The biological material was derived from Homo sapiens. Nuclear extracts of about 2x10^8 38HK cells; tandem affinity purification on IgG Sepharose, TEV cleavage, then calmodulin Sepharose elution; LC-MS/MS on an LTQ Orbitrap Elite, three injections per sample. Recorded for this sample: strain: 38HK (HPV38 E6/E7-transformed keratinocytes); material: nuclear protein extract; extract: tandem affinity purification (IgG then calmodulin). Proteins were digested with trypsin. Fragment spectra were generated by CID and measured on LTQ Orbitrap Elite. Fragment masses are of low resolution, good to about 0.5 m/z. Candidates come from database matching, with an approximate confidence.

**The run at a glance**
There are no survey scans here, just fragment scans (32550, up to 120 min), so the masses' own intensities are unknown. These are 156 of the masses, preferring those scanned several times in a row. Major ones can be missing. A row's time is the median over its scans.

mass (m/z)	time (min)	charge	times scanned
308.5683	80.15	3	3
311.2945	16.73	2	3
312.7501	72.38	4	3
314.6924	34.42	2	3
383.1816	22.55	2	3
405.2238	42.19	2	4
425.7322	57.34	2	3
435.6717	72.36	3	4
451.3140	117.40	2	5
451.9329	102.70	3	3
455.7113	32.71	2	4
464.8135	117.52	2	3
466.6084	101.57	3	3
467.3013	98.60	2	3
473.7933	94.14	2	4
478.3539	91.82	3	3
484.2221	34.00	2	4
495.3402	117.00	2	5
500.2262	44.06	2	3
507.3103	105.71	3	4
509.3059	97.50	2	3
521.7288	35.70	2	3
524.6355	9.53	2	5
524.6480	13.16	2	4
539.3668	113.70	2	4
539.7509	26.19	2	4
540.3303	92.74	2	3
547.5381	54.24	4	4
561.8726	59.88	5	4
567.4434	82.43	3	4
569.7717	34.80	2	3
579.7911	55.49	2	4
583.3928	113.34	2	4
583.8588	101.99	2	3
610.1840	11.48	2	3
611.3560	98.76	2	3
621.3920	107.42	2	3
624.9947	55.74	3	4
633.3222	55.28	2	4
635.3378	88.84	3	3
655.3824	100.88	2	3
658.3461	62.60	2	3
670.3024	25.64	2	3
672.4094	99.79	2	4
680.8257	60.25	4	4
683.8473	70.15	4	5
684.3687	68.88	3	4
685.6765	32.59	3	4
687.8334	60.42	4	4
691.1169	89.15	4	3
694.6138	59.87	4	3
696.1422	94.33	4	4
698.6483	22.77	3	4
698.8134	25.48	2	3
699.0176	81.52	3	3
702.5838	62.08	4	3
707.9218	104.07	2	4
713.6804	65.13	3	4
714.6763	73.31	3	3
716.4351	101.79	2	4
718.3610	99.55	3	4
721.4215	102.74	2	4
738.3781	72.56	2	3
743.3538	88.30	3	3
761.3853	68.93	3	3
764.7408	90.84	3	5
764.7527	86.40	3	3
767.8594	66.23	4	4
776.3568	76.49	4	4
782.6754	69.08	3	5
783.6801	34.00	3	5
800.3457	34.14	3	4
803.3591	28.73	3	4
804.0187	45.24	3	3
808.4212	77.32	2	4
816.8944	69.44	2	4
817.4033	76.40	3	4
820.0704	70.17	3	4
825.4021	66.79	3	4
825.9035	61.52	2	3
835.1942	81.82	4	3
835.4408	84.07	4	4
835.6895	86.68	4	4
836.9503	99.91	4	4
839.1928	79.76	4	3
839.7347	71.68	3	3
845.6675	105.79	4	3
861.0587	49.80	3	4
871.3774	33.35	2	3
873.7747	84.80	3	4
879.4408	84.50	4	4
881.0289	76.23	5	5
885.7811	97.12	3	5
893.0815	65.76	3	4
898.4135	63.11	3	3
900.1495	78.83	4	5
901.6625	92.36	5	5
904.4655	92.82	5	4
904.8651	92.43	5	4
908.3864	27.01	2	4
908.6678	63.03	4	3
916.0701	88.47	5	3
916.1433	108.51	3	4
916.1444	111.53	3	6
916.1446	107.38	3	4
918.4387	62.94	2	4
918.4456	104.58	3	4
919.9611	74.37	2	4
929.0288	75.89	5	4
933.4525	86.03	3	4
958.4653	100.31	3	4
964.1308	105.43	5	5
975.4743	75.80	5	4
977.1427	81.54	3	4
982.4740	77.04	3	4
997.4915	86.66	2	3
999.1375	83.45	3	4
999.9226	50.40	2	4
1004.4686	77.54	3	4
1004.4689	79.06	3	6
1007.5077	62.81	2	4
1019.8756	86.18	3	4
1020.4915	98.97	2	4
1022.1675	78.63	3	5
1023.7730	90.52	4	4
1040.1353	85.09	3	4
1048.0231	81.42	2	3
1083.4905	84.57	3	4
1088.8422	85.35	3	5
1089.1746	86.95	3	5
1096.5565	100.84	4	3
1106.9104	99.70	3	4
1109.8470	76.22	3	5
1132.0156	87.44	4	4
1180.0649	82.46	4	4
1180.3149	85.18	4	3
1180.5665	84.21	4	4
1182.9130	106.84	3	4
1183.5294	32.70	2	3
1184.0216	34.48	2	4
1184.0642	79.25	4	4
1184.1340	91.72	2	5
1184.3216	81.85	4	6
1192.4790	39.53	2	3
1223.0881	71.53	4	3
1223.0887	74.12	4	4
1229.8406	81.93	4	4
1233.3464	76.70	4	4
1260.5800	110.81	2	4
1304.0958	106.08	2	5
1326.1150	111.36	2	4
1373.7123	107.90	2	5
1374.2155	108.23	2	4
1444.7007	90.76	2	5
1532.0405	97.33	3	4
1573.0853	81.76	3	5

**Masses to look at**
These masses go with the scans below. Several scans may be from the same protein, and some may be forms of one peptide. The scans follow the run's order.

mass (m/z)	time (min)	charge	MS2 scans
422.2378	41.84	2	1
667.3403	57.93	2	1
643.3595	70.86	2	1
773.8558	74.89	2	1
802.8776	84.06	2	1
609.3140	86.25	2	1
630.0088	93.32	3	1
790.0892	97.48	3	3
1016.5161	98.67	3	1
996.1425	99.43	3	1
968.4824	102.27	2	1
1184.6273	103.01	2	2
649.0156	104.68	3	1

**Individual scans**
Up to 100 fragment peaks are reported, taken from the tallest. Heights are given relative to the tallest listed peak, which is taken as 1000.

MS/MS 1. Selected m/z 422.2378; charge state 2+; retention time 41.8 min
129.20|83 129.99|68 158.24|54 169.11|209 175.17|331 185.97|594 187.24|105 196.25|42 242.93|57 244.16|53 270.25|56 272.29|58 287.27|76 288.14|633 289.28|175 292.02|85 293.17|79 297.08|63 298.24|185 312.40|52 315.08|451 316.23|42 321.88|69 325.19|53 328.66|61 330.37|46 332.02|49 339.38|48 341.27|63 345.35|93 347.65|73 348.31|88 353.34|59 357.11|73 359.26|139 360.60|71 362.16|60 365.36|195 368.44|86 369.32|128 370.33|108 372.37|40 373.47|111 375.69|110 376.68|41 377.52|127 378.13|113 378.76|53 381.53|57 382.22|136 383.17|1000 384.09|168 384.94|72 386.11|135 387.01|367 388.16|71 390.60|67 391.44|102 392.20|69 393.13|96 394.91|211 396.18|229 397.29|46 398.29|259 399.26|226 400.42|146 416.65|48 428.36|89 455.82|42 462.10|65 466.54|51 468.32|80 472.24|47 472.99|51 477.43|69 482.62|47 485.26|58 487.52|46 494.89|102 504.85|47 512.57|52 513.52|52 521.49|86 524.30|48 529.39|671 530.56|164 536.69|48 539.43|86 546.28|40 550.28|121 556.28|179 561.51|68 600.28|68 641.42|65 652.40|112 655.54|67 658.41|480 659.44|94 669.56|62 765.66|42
Fragment annotation:
- y1 +R, 175.17
- y2 +L, 288.14
- y4 +LQ, 529.39
- y5 +E, 658.41
- y6^2+ +N, 387.01
- b2 +AN, 185.97
- b3 +E, 315.08
- b4 +L, 428.36
- b5 +Q, 556.28
- y3-18, 398.29
- b2-17, 169.11
- b3-18, 297.08
- b6-17, 652.40
- y4 isotope, 530.56
- y5 isotope, 659.44
Peptide call: ANELQLR - fairly confident

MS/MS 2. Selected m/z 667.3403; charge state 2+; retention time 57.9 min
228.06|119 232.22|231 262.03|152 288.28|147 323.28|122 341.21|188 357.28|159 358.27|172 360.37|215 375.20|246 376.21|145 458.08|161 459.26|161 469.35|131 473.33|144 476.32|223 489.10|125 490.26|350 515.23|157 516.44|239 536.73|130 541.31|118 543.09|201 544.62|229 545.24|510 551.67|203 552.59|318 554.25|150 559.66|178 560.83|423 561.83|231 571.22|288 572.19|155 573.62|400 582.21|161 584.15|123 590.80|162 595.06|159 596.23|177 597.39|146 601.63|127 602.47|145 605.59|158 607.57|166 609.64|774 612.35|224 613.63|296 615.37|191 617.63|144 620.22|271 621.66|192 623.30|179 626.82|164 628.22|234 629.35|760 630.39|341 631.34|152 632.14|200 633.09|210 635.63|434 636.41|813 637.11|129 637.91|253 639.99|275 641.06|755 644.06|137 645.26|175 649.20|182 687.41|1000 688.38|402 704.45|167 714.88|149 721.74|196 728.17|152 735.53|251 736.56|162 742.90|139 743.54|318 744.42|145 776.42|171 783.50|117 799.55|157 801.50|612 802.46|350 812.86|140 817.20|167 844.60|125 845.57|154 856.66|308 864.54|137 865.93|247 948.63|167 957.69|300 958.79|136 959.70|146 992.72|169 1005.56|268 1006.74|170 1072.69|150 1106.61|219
Fragment annotation:
- y2 +DK, 262.03
- y3 +L, 375.20
- y4 +T, 476.32
- y6 +PN, 687.41
- y7 +N, 801.50
- y8 +F, 948.63
- y9 +G, 1005.56
- y10 +T, 1106.61
- b2 +[Carbamidomethyl]-LG, 228.06
- b10, 1072.69
- b5-18, 515.23
- b6-18, 629.35
- a4 or y3-17, 358.27
- b6-18 isotope, 630.39
- y6 isotope, 688.38
- y7 isotope, 802.46
- y9 isotope, 1006.74
Peptide call: [Carbamidomethyl]-LGTGFNPNTLDK - leaning
From: Dedicator of cytokinesis protein 7 (DOCK7, Q96N67), if the peptide is right

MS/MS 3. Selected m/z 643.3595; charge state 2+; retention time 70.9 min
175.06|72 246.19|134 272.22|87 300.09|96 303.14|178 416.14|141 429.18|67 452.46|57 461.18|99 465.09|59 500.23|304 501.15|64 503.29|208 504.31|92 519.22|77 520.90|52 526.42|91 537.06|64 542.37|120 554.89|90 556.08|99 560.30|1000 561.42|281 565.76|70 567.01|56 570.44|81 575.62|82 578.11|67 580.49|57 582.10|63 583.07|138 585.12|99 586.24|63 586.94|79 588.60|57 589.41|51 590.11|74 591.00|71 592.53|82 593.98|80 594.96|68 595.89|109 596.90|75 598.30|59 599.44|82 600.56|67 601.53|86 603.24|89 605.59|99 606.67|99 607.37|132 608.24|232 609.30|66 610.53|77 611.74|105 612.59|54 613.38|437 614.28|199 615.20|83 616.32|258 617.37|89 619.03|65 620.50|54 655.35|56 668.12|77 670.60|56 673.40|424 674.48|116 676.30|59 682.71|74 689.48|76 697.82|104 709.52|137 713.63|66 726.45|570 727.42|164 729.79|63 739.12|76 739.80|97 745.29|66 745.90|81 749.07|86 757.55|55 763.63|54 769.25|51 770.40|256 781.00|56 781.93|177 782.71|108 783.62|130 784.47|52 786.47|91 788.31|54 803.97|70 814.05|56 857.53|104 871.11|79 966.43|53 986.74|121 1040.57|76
Fragment annotation:
- y1 +R, 175.06
- y2 +A, 246.19
- y3 +G, 303.14
- y4 +I, 416.14
- y5 +S, 503.29
- y6 +G, 560.30
- y7 +L, 673.40
- y8 +I, 786.47
- y9 +A, 857.53
- b2 +[Carbamidomethyl]-LE, 300.09
- b3 +E, 429.18
- b4 +A, 500.23
- b5 +I, 613.38
- b6 +L, 726.45
- b10, 1040.57
- y7-18, 655.35
- a2, 272.22
- b4 isotope, 501.15
- y5 isotope, 504.31
- y6 isotope, 561.42
- b5 isotope, 614.28
- y7 isotope, 674.48
- b6 isotope, 727.42
Peptide call: [Carbamidomethyl]-LEEAILGSIGAR - leaning or LE[Carbamidomethyl]EAILGSIGAR - doubtful
Same sequence; the site is what is uncertain.
From: Dedicator of cytokinesis protein 7 (DOCK7, Q96N67), if the peptide is right

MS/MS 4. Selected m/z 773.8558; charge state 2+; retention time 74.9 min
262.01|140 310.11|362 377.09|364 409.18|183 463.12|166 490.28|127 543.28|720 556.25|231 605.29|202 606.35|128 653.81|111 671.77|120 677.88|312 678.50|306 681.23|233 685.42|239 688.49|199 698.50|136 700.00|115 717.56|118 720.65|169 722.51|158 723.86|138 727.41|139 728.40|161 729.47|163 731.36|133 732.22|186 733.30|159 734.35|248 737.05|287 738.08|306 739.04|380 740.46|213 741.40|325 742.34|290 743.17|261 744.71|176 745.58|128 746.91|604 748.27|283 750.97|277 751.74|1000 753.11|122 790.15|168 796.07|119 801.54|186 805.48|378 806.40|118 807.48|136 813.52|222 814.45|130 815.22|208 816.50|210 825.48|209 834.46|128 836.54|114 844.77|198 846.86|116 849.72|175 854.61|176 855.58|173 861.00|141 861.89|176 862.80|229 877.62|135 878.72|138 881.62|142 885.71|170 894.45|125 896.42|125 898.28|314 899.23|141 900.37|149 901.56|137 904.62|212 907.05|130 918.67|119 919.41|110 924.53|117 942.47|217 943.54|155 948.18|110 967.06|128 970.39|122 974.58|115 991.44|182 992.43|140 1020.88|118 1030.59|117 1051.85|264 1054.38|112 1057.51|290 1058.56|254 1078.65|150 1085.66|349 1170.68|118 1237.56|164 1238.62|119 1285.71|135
Fragment annotation:
- y2 +YK, 310.11
- y3 +V, 409.18
- y4 +F, 556.25
- y5 +E, 685.42
- y6 +Q, 813.52
- y7 +E, 942.47
- y8 +D, 1057.51
- y9 +L, 1170.68
- y10 +D, 1285.71
- b2 +[Carbamidomethyl]-FG, 262.01
- b3 +D, 377.09
- b4 +L, 490.28
- b5 +D, 605.29
- b6 +E, 734.35
- b8 +QE, 991.44
- b10 +FV, 1237.56
- y6 isotope, 814.45
- y7 isotope, 943.54
- b8 isotope, 992.43
- b10 isotope, 1238.62
Peptide call: [Carbamidomethyl]-FGDLDEQEFVYK - leaning
From: Dedicator of cytokinesis protein 7 (DOCK7, Q96N67) (or a close relative), if the peptide is right

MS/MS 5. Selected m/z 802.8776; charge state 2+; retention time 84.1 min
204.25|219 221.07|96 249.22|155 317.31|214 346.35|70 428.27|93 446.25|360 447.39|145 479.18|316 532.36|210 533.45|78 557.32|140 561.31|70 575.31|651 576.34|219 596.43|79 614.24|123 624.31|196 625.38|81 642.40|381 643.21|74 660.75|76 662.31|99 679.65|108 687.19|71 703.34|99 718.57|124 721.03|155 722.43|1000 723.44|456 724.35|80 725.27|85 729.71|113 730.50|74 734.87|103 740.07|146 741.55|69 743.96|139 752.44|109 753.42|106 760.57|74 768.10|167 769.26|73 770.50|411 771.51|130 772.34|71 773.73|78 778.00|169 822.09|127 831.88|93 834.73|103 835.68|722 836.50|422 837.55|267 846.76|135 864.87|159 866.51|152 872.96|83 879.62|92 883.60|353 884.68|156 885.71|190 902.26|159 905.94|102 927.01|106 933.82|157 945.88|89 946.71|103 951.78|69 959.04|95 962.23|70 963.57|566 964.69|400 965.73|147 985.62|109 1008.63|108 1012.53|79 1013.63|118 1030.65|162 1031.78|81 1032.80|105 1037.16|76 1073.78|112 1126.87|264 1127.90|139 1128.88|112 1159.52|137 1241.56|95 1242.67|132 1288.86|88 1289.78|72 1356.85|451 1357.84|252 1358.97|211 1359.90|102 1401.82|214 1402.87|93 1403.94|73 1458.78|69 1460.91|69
Fragment annotation:
- y2 +GK, 204.25
- y3 +L, 317.31
- y4 +E, 446.25
- y5 +E, 575.31
- y6 +F, 722.43
- y7 +L, 835.68
- y8 +Q, 963.57
- y9 +Y, 1126.87
- y10 +D, 1241.56
- y11 +D, 1356.85
- y12^2+ +T, 729.71
- b2 +FT, 249.22
- b4 +DD, 479.18
- b5 +Y, 642.40
- b6 +Q, 770.50
- b7 +L, 883.60
- b8 +F, 1030.65
- b9 +E, 1159.52
- b10 +E, 1288.86
- b11 +L, 1401.82
- b12 +G, 1458.78
- y5-18, 557.32
- b3-18, 346.35
- b5-18, 624.31
- b6-18, 752.44
- b7-17, 866.51
- b8-18, 1012.53
- b8-17, 1013.63
- a5, 614.24
- y4 isotope, 447.39
- y5 isotope, 576.34
- b5-18 isotope, 625.38
- b5 isotope, 643.21
- y6 isotope, 723.44
- b6 isotope, 771.51
- y7 isotope, 836.50
- b7 isotope, 884.68
- y8 isotope, 964.69
- b8 isotope, 1031.78
- y9 isotope, 1127.90
- b10 isotope, 1289.78
- y11 isotope, 1357.84
- b11 isotope, 1402.87
Peptide call: FTDDYQLFEELGK - confident
From: Calcium/calmodulin-dependent protein kinase type II subunit gamma (CAMK2G, Q13555)

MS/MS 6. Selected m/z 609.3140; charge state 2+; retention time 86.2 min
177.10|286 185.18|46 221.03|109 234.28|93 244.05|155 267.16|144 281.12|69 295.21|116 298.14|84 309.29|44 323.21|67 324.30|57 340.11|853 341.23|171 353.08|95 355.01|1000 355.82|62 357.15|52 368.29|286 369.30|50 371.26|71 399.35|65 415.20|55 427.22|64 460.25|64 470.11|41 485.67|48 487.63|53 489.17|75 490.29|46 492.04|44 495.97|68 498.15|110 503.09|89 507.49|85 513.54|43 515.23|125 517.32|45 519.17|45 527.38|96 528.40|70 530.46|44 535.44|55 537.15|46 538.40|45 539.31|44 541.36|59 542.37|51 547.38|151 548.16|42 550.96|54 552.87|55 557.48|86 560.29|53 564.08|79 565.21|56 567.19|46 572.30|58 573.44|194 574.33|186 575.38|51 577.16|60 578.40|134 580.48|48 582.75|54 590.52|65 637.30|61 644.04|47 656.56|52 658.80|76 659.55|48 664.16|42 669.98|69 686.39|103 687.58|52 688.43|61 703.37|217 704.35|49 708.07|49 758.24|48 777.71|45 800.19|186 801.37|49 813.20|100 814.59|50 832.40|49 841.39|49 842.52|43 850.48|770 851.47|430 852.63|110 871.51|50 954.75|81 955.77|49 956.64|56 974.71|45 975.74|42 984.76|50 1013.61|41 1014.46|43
Fragment annotation:
- y2 +SK, 234.28
- y4 +LL, 460.25
- y5 +N, 574.33
- y6 +E, 703.37
- y7 +F, 850.48
- y8 +Y, 1013.61
- y8^2+, 507.49
- b2 +[Carbamidomethyl]-FY, 368.29
- b3 +F, 515.23
- b5 +EN, 758.24
- y6-17, 686.39
- a1, 177.10
- a2, 340.11
- b2 isotope, 369.30
- y5 isotope, 575.38
- y6-17 isotope, 687.58
- y6 isotope, 704.35
- y7 isotope, 851.47
Peptide call: [Carbamidomethyl]-FYFENLLSK - fairly confident
From: Calcium/calmodulin-dependent protein kinase type II subunit gamma (CAMK2G, Q13555)

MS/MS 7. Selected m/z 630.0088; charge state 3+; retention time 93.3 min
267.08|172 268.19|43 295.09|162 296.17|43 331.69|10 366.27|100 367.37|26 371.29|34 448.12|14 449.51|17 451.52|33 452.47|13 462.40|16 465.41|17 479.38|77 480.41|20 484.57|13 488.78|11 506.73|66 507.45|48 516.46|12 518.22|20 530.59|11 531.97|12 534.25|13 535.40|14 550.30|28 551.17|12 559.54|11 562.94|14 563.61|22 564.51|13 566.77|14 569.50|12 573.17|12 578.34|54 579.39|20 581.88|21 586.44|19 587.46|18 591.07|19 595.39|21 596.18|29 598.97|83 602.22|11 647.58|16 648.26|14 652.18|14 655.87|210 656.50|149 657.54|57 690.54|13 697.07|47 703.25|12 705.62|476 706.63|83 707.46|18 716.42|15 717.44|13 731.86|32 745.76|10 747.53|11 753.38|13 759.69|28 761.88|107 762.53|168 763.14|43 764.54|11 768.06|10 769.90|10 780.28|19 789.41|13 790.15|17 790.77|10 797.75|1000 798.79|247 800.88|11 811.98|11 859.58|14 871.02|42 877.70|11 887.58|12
Fragment annotation:
- y3 +PVR, 371.29
- y8^2+, 506.73
- y9^2+ +L, 563.61
- y10^2+ +A, 598.97
- y11^2+ +N, 655.87
- y12^2+ +V, 705.62
- y13^2+ +L, 761.88
- y14^2+ +A, 797.75
- y15^2+ +F, 871.02
- b2 +FF, 295.09
- b3 +A, 366.27
- b4 +L, 479.38
- b5 +V, 578.34
- b13^2+, 759.69
- a2, 267.08
- b3 isotope, 367.37
- b4 isotope, 480.41
- b5 isotope, 579.39
Peptide call: FFALVNALDEHLFPVR - confident
From: Dedicator of cytokinesis protein 7 (DOCK7, Q96N67)

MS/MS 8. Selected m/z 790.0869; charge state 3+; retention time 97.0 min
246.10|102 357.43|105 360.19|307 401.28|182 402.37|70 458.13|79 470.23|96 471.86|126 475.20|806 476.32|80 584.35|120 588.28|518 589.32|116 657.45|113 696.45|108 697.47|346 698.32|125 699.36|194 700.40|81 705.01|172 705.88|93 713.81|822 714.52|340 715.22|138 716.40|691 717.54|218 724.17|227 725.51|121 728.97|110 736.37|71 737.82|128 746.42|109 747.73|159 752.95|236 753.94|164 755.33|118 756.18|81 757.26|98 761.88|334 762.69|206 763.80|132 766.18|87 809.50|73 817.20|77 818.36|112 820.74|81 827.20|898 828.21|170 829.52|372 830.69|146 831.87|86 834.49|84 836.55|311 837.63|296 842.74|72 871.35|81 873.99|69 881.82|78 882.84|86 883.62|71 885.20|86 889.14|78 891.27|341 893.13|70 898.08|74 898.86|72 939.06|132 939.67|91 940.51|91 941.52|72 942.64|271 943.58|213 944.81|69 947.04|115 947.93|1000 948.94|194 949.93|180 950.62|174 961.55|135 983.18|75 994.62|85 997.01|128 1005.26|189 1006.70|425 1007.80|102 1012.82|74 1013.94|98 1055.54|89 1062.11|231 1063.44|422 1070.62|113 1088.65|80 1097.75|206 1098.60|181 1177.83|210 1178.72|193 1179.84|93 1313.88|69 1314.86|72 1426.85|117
Fragment annotation:
- y2 +AR, 246.10
- y3 +N, 360.19
- y4 +D, 475.20
- y5 +I, 588.28
- y6 +Q, 716.40
- y7 +L, 829.52
- y8 +L, 942.64
- y8^2+, 471.86
- y9 +I, 1055.54
- y15^2+, 836.55
- y16^2+ +L, 893.13
- y18^2+ +LN, 1006.70
- y19^2+ +I, 1063.44
- b6, 696.45
- b13^2+, 713.81
- b17^2+, 947.04
- y4-17, 458.13
- y6-17, 699.36
- y4 isotope, 476.32
- y5 isotope, 589.32
- y6-17 isotope, 700.40
- y6 isotope, 717.54
- y7 isotope, 830.69
Peptide call: NQILNLTTDNANILLQIDNAR selected as M+1 - fairly confident
From: Keratin, type I cytoskeletal 10 (KRT10, P13645) (or a close relative)

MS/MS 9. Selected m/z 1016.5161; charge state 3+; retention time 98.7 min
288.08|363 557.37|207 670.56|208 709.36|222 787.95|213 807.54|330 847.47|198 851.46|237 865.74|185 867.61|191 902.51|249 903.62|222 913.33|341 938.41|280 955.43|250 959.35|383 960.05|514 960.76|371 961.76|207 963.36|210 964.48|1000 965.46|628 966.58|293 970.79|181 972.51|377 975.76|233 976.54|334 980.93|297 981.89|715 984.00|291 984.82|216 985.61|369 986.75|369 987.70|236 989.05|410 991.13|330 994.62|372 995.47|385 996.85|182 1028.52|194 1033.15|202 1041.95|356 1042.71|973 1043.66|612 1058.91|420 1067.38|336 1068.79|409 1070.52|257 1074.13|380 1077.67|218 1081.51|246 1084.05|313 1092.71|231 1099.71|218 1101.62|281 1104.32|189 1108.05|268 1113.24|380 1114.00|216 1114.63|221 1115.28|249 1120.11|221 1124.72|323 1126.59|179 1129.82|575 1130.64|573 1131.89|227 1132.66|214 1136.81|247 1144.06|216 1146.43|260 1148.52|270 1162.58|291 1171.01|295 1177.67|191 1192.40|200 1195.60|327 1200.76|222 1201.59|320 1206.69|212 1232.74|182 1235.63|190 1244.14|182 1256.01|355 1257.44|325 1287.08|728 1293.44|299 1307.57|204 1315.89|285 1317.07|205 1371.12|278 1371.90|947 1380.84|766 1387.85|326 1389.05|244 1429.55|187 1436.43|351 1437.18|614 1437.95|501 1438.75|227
Fragment annotation:
- y2 +LR, 288.08
- y13, 1371.90
- y20^2+, 1042.71
- y24^2+, 1287.08
- b8, 851.46
- b9 +I, 964.48
- b11 +PS, 1148.52
- b19^2+, 959.35
- b27^2+, 1380.84
- b28^2+ +L, 1437.18
- b22-18^2+, 1113.24
- b9 isotope, 965.46
Peptide call: AFADAM[Oxidation]EVIPSTLAENAGLN[Deamidated]PISTVTELR - doubtful or AFADAM[Oxidation]EVIPSTLAEN[Deamidated]AGLNPISTVTELR - doubtful
Same sequence; the site is what is uncertain.
From: T-complex protein 1 subunit delta (CCT4, P50991), if the peptide is right

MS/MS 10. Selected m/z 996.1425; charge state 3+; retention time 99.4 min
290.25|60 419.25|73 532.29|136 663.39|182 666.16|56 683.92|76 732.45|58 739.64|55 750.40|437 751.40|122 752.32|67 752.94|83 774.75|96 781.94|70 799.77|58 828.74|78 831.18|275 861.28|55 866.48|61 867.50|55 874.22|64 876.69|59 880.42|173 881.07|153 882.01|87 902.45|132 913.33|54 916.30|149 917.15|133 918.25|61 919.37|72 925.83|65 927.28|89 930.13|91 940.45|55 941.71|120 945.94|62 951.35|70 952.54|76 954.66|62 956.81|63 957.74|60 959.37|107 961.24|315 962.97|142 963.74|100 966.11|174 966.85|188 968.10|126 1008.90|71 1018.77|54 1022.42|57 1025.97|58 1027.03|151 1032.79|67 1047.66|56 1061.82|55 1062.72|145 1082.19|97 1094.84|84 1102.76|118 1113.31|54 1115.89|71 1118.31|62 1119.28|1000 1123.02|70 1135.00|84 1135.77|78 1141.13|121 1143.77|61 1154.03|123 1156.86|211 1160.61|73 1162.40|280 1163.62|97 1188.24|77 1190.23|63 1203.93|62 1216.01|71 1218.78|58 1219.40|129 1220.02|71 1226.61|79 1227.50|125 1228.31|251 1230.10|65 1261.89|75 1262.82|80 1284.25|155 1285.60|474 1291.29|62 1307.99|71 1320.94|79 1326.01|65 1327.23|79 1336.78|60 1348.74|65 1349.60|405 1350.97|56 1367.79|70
Fragment annotation:
- y2 +DR, 290.25
- y3 +E, 419.25
- y4 +L, 532.29
- y5 +M, 663.39
- y6 +S, 750.40
- y10, 1226.61
- y26^3+, 966.85
- b15^2+, 774.75
- b16^2+ +L, 831.18
- b17^2+ +V, 880.42
- b18^2+ +A, 916.30
- b22^2+, 1162.40
- b23^2+ +M, 1227.50
- b24^2+ +L, 1284.25
- b25^2+ +E, 1348.74
- y6-18, 732.45
- y6 isotope, 751.40
Peptide call: SNHAEAAQC[Carbamidomethyl]LVHSAALVAEYLSMLEDR selected as M+1 - leaning or SN[Deamidated]HAEAAQC[Carbamidomethyl]LVHSAALVAEYLSMLEDR - doubtful
From: Dedicator of cytokinesis protein 7 (DOCK7, Q96N67)

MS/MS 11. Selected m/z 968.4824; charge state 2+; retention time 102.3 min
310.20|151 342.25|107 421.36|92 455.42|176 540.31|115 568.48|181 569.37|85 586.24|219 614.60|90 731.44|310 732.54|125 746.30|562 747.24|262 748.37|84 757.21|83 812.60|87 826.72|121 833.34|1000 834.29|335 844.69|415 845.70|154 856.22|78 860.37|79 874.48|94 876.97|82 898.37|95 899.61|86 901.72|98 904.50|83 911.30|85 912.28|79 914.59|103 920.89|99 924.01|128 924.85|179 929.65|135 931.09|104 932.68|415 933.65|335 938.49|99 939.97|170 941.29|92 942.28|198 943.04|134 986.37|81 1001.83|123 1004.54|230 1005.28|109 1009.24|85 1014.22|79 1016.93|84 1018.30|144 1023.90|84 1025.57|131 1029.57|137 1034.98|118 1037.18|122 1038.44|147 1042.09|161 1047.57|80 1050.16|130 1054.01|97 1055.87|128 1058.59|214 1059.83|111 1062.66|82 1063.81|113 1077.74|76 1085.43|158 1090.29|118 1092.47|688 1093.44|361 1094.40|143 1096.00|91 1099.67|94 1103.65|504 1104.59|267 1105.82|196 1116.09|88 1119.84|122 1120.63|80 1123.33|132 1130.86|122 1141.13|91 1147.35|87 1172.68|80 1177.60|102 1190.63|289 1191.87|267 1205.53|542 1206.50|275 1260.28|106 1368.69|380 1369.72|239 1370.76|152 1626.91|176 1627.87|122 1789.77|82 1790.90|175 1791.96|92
Fragment annotation:
- y2 +YK, 310.20
- y4 +FE, 586.24
- y5 +C[Carbamidomethyl], 746.30
- y6 +S, 833.34
- y8 +C[Carbamidomethyl]V, 1092.47
- y9 +L, 1205.53
- y10 +Y, 1368.69
- b3 +LLD, 342.25
- b4 +L, 455.42
- b5 +L, 568.48
- b6 +Y, 731.44
- b7 +L, 844.69
- b8 +C[Carbamidomethyl], 1004.54
- b9 +V, 1103.65
- b10 +S, 1190.63
- b13 +C[Carbamidomethyl]FE, 1626.91
- b14 +Y, 1789.77
- b10-18, 1172.68
- a5, 540.31
- b5 isotope, 569.37
- b6 isotope, 732.54
- y5 isotope, 747.24
- y6 isotope, 834.29
- b7 isotope, 845.70
- y8 isotope, 1093.44
- b9 isotope, 1104.59
- y9 isotope, 1206.50
- y10 isotope, 1369.72
- b13 isotope, 1627.87
Peptide call: LLDLLYLC[Carbamidomethyl]VSC[Carbamidomethyl]FEYK - confident
From: Dedicator of cytokinesis protein 7 (DOCK7, Q96N67)

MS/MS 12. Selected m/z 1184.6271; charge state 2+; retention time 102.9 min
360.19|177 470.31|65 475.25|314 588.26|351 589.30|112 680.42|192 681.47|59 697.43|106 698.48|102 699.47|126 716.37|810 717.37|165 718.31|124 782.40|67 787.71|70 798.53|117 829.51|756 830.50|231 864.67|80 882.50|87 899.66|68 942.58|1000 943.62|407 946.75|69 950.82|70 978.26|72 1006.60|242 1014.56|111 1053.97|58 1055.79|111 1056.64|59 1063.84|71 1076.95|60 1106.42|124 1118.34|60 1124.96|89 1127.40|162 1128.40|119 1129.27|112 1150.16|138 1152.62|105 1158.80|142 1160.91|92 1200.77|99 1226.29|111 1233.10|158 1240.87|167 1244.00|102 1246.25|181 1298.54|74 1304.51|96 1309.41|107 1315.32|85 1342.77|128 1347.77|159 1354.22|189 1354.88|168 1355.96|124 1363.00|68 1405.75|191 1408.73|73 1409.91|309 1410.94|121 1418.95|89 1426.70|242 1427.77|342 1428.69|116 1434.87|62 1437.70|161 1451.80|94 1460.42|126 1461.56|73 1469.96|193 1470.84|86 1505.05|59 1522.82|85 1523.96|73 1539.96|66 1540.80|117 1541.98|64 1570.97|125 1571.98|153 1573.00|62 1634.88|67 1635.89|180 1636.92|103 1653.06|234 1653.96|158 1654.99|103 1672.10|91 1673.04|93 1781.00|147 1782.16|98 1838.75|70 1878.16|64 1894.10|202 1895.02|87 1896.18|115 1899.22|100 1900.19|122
Fragment annotation:
- y3 +NAR, 360.19
- y4 +D, 475.25
- y5 +I, 588.26
- y6 +Q, 716.37
- y7 +L, 829.51
- y8 +L, 942.58
- y9 +I, 1055.79
- y11 +AN, 1240.87
- y12 +N, 1354.88
- y13 +D, 1469.96
- y14 +T, 1570.97
- y15 +T, 1672.10
- y17 +NL, 1899.22
- y18^2+ +L, 1006.60
- y10-17, 1152.62
- y13-18, 1451.80
- y20-18^2+, 1118.34
- b13-17, 1408.73
- b15-17, 1634.88
- b10 or y20^2+, 1127.40
- y5 isotope, 589.30
- y6 isotope, 717.37
- y7 isotope, 830.50
- y8 isotope, 943.62
- y9 isotope, 1056.64
- y12 isotope, 1355.96
- y13 isotope, 1470.84
- y15 isotope, 1673.04
- y17 isotope, 1900.19
Peptide call: NQILNLTTDNANILLQIDNAR selected as M+1 - fairly confident
From: Keratin, type I cytoskeletal 10 (KRT10, P13645) (or a close relative)

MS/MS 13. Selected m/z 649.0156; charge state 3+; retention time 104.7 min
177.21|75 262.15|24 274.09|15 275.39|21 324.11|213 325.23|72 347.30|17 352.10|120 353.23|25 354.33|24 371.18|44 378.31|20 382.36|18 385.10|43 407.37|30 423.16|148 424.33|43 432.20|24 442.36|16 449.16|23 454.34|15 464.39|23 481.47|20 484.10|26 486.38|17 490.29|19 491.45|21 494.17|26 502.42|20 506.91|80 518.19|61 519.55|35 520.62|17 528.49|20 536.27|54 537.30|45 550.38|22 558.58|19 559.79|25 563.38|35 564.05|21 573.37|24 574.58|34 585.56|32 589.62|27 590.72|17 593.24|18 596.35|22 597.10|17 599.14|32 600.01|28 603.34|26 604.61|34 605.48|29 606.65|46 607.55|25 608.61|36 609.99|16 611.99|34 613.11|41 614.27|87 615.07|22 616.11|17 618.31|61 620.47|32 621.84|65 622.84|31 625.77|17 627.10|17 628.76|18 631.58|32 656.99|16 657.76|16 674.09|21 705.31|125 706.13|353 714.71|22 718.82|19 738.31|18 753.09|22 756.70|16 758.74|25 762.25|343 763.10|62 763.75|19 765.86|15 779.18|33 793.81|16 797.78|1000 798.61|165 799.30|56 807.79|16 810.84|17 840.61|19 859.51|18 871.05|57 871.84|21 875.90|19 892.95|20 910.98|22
Compared with scan 7, the neutral mass is about 57.02 Da heavier. Shared peaks include scan 7's y3, y13^2+ and y14^2+. Moved by the same mass: scan 7's b2 to 352.10, b3 to 423.16, b4 to 536.27.
Fragment annotation:
- y3 +PVR, 371.18
- y13^2+, 762.25
- y14^2+ +A, 797.78
- b2 +[Carbamidomethyl]-FF, 352.10
- b3 +A, 423.16
- b4 +L, 536.27
- y5-17, 614.27
- a2, 324.11
- y12^2+ or b12-18^2+, 705.31
- b3 isotope, 424.33
Peptide call: [Carbamidomethyl]-FFALVNALDEHLFPVR - fairly confident
From: Dedicator of cytokinesis protein 7 (DOCK7, Q96N67)

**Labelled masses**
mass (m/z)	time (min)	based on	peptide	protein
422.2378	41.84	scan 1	ANELQLR	-
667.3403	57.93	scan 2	[Carbamidomethyl]-LGTGFNPNTLDK (uncertain)	DOCK7, if the peptide is right
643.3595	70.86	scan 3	[Carbamidomethyl]-LEEAILGSIGAR (uncertain)	DOCK7, if the peptide is right
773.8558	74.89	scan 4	[Carbamidomethyl]-FGDLDEQEFVYK (uncertain)	DOCK7 (or a close relative), if the peptide is right
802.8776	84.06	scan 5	FTDDYQLFEELGK	CAMK2G
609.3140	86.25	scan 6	[Carbamidomethyl]-FYFENLLSK	CAMK2G
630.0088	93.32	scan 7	FFALVNALDEHLFPVR	DOCK7
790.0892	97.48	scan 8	NQILNLTTDNANILLQIDNAR selected as M+1	KRT10 (or a close relative)
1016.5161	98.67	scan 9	AFADAM[Oxidation]EVIPSTLAENAGLN[Deamidated]PISTVTELR (only a guess)	CCT4, if the peptide is right
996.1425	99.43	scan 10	SNHAEAAQC[Carbamidomethyl]LVHSAALVAEYLSMLEDR selected as M+1 (modification uncertain)	DOCK7
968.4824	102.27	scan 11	LLDLLYLC[Carbamidomethyl]VSC[Carbamidomethyl]FEYK	DOCK7
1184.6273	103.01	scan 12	NQILNLTTDNANILLQIDNAR selected as M+1	KRT10 (or a close relative)
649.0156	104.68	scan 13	[Carbamidomethyl]-FFALVNALDEHLFPVR	DOCK7

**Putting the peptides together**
- Scans 5 and 6: 2 peptides of Calcium/calmodulin-dependent protein kinase type II subunit gamma (CAMK2G, Q13555). These scans cover residues 10-22 and 477-485 of its 558 residues.
- Scans 7, 10, 11 and 13: 3 peptides of Dedicator of cytokinesis protein 7 (DOCK7, Q96N67). These scans cover residues 740-755, 1359-1373 and 1702-1728 of its 2140 residues. Scans 2, 3 and 4 may belong here too.